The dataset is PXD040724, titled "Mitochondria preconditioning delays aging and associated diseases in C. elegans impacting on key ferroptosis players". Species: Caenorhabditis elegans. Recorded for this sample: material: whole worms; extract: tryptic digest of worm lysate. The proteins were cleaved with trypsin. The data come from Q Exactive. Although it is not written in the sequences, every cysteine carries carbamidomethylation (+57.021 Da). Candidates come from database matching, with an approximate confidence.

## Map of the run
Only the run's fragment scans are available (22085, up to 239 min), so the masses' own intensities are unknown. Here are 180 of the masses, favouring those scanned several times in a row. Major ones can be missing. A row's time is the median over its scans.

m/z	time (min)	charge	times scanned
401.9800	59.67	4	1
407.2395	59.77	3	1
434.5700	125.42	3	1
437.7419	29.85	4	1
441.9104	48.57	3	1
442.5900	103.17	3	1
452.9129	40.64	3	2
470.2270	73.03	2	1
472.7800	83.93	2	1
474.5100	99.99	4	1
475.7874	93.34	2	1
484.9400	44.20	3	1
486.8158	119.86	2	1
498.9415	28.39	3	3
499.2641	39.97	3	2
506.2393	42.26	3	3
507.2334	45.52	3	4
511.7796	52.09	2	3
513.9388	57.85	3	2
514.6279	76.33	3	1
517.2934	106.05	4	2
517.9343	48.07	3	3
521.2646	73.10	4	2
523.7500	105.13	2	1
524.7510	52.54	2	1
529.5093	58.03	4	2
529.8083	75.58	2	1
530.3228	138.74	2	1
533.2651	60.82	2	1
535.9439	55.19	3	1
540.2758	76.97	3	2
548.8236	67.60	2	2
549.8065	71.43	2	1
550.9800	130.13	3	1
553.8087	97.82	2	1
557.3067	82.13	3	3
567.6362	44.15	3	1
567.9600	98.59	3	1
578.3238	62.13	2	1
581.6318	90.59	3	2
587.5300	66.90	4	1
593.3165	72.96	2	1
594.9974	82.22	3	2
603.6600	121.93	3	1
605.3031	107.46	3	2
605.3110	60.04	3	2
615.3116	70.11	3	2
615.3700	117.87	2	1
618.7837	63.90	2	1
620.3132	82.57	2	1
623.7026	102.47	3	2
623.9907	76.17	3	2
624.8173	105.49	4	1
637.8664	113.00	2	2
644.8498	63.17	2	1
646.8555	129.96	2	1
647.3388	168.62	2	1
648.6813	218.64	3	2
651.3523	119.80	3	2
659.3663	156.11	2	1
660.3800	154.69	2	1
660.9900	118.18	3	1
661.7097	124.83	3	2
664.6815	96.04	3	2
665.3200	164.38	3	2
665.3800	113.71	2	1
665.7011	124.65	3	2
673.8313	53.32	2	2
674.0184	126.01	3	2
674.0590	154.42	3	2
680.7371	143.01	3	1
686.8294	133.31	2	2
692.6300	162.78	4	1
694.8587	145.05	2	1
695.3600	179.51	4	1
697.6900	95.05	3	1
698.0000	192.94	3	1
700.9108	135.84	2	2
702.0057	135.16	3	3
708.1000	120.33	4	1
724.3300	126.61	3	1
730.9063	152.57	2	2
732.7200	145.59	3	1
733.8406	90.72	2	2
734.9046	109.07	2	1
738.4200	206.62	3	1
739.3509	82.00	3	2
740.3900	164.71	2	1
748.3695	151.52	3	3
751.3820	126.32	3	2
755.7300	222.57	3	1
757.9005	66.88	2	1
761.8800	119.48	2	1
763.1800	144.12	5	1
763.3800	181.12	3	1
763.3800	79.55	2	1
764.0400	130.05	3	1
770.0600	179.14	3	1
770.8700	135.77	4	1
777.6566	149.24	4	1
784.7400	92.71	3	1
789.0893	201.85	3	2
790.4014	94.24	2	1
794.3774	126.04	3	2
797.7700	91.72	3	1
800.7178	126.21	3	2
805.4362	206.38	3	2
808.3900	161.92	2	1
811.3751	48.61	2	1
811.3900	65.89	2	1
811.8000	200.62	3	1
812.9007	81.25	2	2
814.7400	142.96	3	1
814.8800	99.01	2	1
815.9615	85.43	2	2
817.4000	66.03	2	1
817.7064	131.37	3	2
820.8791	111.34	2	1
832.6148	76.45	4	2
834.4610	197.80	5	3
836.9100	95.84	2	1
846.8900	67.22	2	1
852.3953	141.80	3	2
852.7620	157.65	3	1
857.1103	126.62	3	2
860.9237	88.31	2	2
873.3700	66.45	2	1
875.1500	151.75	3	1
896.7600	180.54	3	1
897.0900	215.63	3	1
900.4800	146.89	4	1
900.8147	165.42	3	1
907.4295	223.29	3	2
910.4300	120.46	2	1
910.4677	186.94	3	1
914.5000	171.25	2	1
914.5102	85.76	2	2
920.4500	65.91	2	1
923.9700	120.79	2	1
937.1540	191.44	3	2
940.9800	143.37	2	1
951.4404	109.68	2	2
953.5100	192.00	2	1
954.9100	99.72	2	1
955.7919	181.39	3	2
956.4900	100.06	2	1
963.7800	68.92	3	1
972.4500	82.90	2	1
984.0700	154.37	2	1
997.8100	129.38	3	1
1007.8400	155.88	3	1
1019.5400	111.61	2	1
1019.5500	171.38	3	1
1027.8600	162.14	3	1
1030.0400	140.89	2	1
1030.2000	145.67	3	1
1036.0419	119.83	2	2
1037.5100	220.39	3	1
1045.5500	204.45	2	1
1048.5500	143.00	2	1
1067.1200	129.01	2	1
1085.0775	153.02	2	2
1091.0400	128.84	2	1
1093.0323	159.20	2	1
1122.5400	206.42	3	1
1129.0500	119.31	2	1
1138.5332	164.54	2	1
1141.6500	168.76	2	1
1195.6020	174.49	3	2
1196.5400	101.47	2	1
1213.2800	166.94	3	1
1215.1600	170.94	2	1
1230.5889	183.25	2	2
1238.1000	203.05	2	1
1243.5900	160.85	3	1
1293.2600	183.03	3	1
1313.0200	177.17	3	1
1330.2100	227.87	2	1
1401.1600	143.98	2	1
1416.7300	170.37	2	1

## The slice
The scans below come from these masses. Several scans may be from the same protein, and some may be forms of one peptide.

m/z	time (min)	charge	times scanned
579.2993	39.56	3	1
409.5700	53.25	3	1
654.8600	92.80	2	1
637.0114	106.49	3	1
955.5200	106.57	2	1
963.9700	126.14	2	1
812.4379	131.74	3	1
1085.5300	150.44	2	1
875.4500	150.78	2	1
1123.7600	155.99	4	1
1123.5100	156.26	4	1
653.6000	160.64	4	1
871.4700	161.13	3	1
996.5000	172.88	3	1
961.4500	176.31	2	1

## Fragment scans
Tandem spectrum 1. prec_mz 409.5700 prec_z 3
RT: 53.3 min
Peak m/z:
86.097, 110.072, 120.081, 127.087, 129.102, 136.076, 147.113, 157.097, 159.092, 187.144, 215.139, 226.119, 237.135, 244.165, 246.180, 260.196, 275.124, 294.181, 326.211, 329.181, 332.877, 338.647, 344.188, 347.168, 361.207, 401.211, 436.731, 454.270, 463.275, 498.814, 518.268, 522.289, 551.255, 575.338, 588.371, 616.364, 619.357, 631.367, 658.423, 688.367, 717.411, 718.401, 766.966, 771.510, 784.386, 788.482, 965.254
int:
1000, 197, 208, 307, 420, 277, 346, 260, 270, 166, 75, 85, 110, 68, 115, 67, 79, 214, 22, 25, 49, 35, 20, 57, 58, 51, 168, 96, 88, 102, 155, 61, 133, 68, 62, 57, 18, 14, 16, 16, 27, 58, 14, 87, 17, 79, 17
Marked peaks:
147.113	y1 +K
260.196	y2 +L
187.144	y3++ +L
588.371	y6 +GGT
788.482	y8 +TV
463.275	y9++ +H
129.102	y1-H2O
454.270	y9-H2O++
329.181	int GGTL
86.097	imm. L/I
110.072	imm. H
Best hit: AMVHTVGGTLLK
Reliability: 99%
From: Acetoacetyl-CoA synthetase (sur-5, Q21166)

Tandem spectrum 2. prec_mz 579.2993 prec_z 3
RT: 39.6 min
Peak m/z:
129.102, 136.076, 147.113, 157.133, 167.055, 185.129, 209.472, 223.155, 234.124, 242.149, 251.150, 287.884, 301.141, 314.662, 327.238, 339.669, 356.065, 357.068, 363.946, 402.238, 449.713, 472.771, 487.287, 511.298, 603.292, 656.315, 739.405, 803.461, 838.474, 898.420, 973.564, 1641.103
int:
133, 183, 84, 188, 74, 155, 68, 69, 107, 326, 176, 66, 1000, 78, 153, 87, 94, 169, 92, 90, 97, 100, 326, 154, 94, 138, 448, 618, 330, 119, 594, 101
Marked peaks:
147.113	y1 +K
511.298	y4 +HNL
739.405	y6 +ID
838.474	y7 +V
251.150	b2 +LH
656.315	b5 +QNY
898.420	b7 +NQ
449.713	b7++
129.102	y1-H2O
223.155	a2
136.076	imm. Y
Best hit: LHQNYNQVIDHNLK
Reliability: 90%
From: Acetoacetyl-CoA synthetase (sur-5, Q21166)

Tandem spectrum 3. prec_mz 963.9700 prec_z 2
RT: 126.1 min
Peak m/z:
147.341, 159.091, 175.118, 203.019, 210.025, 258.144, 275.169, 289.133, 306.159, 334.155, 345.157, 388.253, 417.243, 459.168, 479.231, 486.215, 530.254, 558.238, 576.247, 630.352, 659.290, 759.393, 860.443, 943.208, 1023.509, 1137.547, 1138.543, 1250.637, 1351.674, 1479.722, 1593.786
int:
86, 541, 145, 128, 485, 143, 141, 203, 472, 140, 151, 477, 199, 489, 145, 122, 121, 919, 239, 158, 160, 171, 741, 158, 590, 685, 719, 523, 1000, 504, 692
Marked peaks:
175.118	y1 +R
417.243	y3 +IE
630.352	y5 +NV
759.393	y6 +E
860.443	y7 +T
1023.509	y8 +Y
1137.547	y9 +N
1250.637	y10 +L
1351.674	y11 +T
1479.722	y13 +GA
1593.786	y14 +N
334.155	b2 +WF
576.247	b5 +NGA
558.238	b5-H2O
659.290	b6-H2O
306.159	a2
159.091	imm. W
1138.543	y9 M+1
Best hit: WFNGATLNYTENVIER
Reliability: 99%
From: Acetoacetyl-CoA synthetase (sur-5, Q21166)

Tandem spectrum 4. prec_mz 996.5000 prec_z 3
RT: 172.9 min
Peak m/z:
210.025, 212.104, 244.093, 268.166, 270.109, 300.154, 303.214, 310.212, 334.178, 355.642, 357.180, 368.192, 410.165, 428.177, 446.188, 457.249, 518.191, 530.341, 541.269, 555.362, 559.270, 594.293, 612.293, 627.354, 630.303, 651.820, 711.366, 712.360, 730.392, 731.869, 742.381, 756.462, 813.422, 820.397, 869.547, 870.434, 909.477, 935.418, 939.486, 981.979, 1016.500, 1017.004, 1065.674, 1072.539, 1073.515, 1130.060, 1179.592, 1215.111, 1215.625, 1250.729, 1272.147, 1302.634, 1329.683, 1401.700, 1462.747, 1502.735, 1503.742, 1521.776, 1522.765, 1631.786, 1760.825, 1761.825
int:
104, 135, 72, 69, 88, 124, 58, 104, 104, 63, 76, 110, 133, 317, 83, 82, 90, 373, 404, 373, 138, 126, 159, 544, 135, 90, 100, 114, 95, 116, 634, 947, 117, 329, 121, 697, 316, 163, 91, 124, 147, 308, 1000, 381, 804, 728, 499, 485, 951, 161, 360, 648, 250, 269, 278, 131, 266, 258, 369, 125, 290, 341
Marked peaks:
303.214	y2 +RK
530.341	y4 +NL
909.477	y7 +TYD
1072.539	y8 +Y
1302.634	y10 +TE
651.820	y10++
1401.700	y11 +V
1502.735	y12 +T
1631.786	y13 +E
1760.825	y14 +E
1016.500	y17++ +ASI
1073.515	y18++ +N
1130.060	y19++ +L
1179.592	y20++ +V
1215.111	y21++ +A
446.188	b5
559.270	b6 +I
630.303	b7 +A
627.354	y5-H2O
212.104	b3-H2O
428.177	b5-H2O
612.293	b7-H2O
711.366	b8-H2O
300.154	int DIA
1017.004	y17++ M+1
1761.825	y14 M+1
Best hit: GTATDIAVLNASIEETVTEYTYDNLRK
Reliability: 99%
From: Acetoacetyl-CoA synthetase (sur-5, Q21166)

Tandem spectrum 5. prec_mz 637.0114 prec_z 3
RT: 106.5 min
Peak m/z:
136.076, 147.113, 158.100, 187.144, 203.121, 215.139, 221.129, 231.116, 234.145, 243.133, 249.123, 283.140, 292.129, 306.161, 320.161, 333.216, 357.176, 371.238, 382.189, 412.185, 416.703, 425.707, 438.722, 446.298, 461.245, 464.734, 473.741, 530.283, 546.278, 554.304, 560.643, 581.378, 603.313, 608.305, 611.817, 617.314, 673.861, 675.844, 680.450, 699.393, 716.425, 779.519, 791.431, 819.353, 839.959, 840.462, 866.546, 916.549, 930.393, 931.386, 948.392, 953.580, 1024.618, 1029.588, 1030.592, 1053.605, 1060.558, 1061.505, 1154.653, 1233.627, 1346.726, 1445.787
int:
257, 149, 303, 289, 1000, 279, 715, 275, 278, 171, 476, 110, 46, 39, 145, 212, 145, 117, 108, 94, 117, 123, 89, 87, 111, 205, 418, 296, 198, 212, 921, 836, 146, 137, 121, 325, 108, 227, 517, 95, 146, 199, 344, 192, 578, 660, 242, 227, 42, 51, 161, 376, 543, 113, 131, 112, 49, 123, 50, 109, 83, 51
Marked peaks:
147.113	y1 +K
234.145	y2 +S
333.216	y3 +V
446.298	y4 +I
716.425	y7 +QAA
916.549	y9 +SI
1053.605	y10 +H
1154.653	y11 +T
791.431	y15++
839.959	y16++ +P
231.116	b2 +MV
215.139	y4-NH3++
203.121	a2
283.140	int PGQ
412.185	int PGQE
840.462	y16++ M+1
Best hit: MVPGQELTHSIQAAIVSK
Reliability: 99%
From: Acetoacetyl-CoA synthetase (sur-5, Q21166)

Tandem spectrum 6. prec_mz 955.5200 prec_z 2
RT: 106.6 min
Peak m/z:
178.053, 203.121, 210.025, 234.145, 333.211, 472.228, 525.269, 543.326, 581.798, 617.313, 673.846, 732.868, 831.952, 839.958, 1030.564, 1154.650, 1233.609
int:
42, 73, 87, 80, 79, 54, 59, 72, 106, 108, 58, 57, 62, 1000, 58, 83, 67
Marked peaks:
234.145	y2 +SK
333.211	y3 +V
1154.650	y11
839.958	y16++
203.121	a2
525.269	int PGQEL
Best hit: MVPGQELTHSIQAAIVSK via the M+1 peak
Reliability: 60%
From: Acetoacetyl-CoA synthetase (sur-5, Q21166), if the peptide is right

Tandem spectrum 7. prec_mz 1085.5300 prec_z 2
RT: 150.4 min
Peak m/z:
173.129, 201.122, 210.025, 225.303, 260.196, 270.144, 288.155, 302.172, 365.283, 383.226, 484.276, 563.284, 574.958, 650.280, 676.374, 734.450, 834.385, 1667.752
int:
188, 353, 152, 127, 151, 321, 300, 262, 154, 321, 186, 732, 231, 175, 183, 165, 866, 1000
Marked peaks:
260.196	y2 +IK
563.284	y5 +GMD
676.374	y6 +L
1667.752	y14
834.385	y14++
201.122	b2 +SL
288.155	b3 +S
270.144	b3-H2O
383.226	b4-H2O
484.276	b5-H2O
173.129	a2
302.172	int SIT
Best hit: SLSITPGECQCLFLGMDIK via the M+1 peak
Reliability: 90%
From: Acetoacetyl-CoA synthetase (sur-5, Q21166)

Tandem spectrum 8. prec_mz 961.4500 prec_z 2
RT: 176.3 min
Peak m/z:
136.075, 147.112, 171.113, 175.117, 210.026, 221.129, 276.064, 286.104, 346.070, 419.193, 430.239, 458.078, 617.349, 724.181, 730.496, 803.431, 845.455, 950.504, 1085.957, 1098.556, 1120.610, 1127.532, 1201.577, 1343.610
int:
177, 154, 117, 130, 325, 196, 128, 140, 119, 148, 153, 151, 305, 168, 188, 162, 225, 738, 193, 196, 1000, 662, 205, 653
Marked peaks:
147.112	y1 +K
617.349	y5
803.431	y6 +W
950.504	y7 +F
1120.610	y9 +GI
221.129	a2
171.113	int GI
276.064	int CD
136.075	imm. Y
Best hit: FTCDNYGIFWEDLLK via the M+1 peak
Reliability: 90%
From: Acetoacetyl-CoA synthetase (sur-5, Q21166)

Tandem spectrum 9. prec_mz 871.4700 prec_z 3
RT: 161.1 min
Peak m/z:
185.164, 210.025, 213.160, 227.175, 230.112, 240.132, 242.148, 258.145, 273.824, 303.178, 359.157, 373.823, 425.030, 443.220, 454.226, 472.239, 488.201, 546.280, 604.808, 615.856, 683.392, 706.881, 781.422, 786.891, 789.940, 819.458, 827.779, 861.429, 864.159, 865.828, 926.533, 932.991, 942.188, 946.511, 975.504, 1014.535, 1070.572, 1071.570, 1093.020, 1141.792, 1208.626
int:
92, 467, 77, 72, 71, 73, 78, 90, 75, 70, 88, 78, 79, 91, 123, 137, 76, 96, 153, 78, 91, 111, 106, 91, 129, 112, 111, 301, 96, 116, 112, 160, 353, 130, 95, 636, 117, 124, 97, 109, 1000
Marked peaks:
303.178	y3 +AGR
861.429	y8
1208.626	y11 +PHI
604.808	y11++
789.940	y14++ +EKI
1070.572	y19++
472.239	b5
819.458	b15++
781.422	y14-NH3++
454.226	b5-H2O
359.157	int GTAE
Best hit: IGTAEIYSVVEKIPHIADCIVAGR via the M+1 peak
Reliability: 90%
From: Acetoacetyl-CoA synthetase (sur-5, Q21166)

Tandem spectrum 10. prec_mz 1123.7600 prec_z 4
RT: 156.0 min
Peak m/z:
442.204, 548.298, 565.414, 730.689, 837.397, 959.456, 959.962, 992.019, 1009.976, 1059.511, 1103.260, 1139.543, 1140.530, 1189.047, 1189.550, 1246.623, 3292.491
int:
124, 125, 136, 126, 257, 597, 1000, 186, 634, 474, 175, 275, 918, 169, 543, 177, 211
Marked peaks:
548.298	y5
837.397	y15++
959.456	y17++ +PF
1009.976	y18++ +T
1059.511	y19++ +V
1139.543	y20++ +C
1189.047	y21++ +V
959.962	y17++ M+1
1189.550	y21++ M+1
Best hit: SFNYMDEEIINSDEQGELVCVTPFPSMPSHFLNDTDGKK via the M+1 peak
Reliability: 40%
Runners-up: SFN[Deamidated]YMDEEIINSDEQGELVCVTPFPSMPSHFLNDTDGKK, probability 10%; SFNYMDEEIIN[Deamidated]SDEQGELVCVTPFPSMPSHFLNDTDGKK, probability 5%
Either deamidation, or the instrument picked a heavier isotope.
From: Acetoacetyl-CoA synthetase (sur-5, Q21166), if the peptide is right

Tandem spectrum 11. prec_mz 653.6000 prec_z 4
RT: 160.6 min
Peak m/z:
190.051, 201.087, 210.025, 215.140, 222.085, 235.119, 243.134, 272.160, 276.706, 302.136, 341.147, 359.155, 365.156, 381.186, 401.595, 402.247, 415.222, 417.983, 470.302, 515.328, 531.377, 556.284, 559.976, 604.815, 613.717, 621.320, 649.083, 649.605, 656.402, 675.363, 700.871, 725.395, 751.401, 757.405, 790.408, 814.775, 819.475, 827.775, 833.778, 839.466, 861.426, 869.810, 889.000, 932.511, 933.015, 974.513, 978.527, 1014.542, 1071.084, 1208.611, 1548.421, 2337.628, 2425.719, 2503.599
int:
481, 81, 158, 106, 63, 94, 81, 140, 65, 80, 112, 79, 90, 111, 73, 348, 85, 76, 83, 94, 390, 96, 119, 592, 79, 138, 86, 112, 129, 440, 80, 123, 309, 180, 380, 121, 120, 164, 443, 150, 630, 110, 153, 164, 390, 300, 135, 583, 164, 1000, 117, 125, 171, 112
Marked peaks:
402.247	y4
515.328	y5 +I
675.363	y6 +C
861.426	y8 +AD
974.513	y9 +I
556.284	y10++ +H
1208.611	y11 +P
604.815	y11++
725.395	y13++ +KI
839.466	y15++ +VE
559.976	y15+++
889.000	y16++ +V
932.511	y17++ +S
272.160	b3 +IGT
302.136	int TAE
359.155	int GTAE
415.222	int TAEI
Best hit: IGTAEIYSVVEKIPHIADCIVAGR
Reliability: 99%
From: Acetoacetyl-CoA synthetase (sur-5, Q21166)

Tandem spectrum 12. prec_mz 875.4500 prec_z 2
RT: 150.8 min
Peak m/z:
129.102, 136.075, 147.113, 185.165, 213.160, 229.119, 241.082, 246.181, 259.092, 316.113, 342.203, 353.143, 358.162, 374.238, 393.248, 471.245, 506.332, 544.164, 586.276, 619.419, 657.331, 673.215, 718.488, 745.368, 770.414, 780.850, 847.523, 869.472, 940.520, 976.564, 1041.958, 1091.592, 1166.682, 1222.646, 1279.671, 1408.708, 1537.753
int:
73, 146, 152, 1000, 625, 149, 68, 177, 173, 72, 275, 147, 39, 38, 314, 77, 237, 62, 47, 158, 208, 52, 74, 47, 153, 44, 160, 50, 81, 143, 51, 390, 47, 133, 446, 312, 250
Marked peaks:
147.113	y1 +K
246.181	y2 +V
393.248	y3 +F
506.332	y4 +L
619.419	y5 +L
718.488	y6 +V
847.523	y7 +E
976.564	y8 +E
1091.592	y9 +D
1222.646	y10 +M
1279.671	y11 +G
1408.708	y12 +E
1537.753	y13 +E
213.160	b2 +LV
342.203	b3 +E
471.245	b4 +E
129.102	y1-H2O
185.165	a2
229.119	int VE
241.082	int EE-H2O
259.092	int EE
316.113	int EEG
358.162	int VEE
Best hit: LVEEGMDEEVLLFVK
Reliability: 99%
From: Acetoacetyl-CoA synthetase (sur-5, Q21166)
Likely co-fragmented peptide: YVSAYLLAVLGGNANPK, 2+, precursor 875.48. Ions: y7 657.331, y8 770.414, y10 940.520, y12 1166.682

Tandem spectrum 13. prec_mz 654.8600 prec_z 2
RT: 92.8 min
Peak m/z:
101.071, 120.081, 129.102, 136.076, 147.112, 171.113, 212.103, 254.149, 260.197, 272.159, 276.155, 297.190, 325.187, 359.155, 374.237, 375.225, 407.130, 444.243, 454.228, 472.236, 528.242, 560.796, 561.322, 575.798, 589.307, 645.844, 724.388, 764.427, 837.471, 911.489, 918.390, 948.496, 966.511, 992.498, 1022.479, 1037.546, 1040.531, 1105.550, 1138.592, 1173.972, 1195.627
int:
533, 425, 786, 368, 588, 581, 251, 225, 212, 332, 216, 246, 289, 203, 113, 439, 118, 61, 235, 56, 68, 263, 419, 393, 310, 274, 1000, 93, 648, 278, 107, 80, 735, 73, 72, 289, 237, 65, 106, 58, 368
Marked peaks:
147.112	y1 +K
276.155	y2 +E
375.225	y3 +V
561.322	y5 +SV
724.388	y6 +Y
837.471	y7 +I
966.511	y8 +E
1037.546	y9 +A
1138.592	y10 +T
1195.627	y11 +G
171.113	b2 +IG
272.159	b3 +T
472.236	b5 +AE
129.102	y1-H2O
948.496	y8-H2O
560.796	y10-H2O++
589.307	y11-H2O++
254.149	b3-H2O
325.187	b4-H2O
454.228	b5-H2O
444.243	a5
645.844	precursor-H2O++
359.155	int GTAE
136.076	imm. Y
Best hit: IGTAEIYSVVEK
Reliability: 99%
From: Acetoacetyl-CoA synthetase (sur-5, Q21166)

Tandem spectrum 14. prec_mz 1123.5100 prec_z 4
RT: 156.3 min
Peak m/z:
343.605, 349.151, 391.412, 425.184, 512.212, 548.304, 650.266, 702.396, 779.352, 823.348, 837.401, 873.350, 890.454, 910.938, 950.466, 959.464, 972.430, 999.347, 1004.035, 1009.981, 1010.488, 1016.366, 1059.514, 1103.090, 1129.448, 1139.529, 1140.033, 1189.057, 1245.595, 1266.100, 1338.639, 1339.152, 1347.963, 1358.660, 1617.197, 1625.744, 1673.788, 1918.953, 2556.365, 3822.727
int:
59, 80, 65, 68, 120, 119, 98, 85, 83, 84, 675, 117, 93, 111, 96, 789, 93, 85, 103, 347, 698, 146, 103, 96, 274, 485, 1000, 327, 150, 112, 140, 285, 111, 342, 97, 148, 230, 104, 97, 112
Marked peaks:
548.304	y5
890.454	y8 +LND
1358.660	y12
1673.788	y15 +PSM
837.401	y15++
910.938	y16++ +F
959.464	y17++ +P
1009.981	y18++ +T
1059.514	y19++ +V
1139.529	y20++ +C
1189.057	y21++ +V
1245.595	y22++ +L
1338.639	y24++ +GE
349.151	b3 +SFN
512.212	b4 +Y
1016.366	b8
1129.448	b9 +I
950.466	y17-H2O++
999.347	b8-NH3
1010.488	y18++ M+1
1140.033	y20++ M+1
1339.152	y24++ M+1
Best hit: SFNYMDEEIINSDEQGELVCVTPFPSMPSHFLNDTDGKK
Reliability: 90%
From: Acetoacetyl-CoA synthetase (sur-5, Q21166)

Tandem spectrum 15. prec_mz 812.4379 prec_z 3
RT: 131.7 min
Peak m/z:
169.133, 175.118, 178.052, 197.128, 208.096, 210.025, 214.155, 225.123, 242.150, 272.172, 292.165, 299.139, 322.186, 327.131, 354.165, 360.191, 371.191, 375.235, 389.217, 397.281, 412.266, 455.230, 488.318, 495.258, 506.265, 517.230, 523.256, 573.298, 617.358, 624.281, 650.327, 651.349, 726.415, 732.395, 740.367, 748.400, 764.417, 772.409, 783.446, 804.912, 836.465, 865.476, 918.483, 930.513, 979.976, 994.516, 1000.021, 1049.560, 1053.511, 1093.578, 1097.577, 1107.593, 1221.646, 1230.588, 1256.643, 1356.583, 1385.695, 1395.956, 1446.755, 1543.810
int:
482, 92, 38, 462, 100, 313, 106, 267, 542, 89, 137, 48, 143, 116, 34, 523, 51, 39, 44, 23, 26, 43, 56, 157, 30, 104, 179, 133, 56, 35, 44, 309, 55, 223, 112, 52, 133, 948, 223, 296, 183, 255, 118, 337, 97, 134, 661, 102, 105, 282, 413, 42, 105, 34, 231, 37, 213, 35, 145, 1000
Marked peaks:
175.118	y1 +R
375.235	y3 +SL
488.318	y4 +L
617.358	y5 +E
865.476	y7 +TF
994.516	y8 +E
1107.593	y9 +L
1221.646	y10 +N
1446.755	y12 +PQ
1543.810	y13 +P
772.409	y13++
1097.577	y18++
242.150	b2 +LQ
225.123	b2-NH3
214.155	a2
360.191	int PVY
389.217	int YKP
455.230	int YYK
523.256	int PVYY
651.349	int PVYYK
748.400	int PVYYKP
Best hit: LQPVYYKPPQNLETFELSLR
Reliability: 99%
From: Acetoacetyl-CoA synthetase (sur-5, Q21166)

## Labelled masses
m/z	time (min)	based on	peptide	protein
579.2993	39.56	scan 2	LHQNYNQVIDHNLK	sur-5
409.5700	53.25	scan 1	AMVHTVGGTLLK	sur-5
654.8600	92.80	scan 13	IGTAEIYSVVEK	sur-5
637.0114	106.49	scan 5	MVPGQELTHSIQAAIVSK	sur-5
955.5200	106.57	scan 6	MVPGQELTHSIQAAIVSK via the M+1 peak (uncertain)	sur-5, if the peptide is right
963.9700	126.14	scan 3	WFNGATLNYTENVIER	sur-5
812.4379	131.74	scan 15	LQPVYYKPPQNLETFELSLR	sur-5
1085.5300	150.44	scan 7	SLSITPGECQCLFLGMDIK via the M+1 peak	sur-5
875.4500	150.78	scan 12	LVEEGMDEEVLLFVK	sur-5
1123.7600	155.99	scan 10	SFNYMDEEIINSDEQGELVCVTPFPSMPSHFLNDTDGKK via the M+1 peak (only a guess)	sur-5, if the peptide is right
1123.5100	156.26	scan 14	SFNYMDEEIINSDEQGELVCVTPFPSMPSHFLNDTDGKK	sur-5
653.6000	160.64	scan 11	IGTAEIYSVVEKIPHIADCIVAGR	sur-5
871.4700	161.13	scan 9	IGTAEIYSVVEKIPHIADCIVAGR via the M+1 peak	sur-5
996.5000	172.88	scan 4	GTATDIAVLNASIEETVTEYTYDNLRK	sur-5
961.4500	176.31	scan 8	FTCDNYGIFWEDLLK via the M+1 peak	sur-5

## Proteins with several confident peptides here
- Scans 1, 2, 3, 4, 5, 7, 8, 9, 11, 12, 13, 14 and 15: 12 peptides of Acetoacetyl-CoA synthetase (sur-5, Q21166). These scans cover residues 43-62, 82-96, 102-115, 122-164, 328-339, 480-537 and 582-638 of its 700 residues. Scans 6 and 10 may belong here too.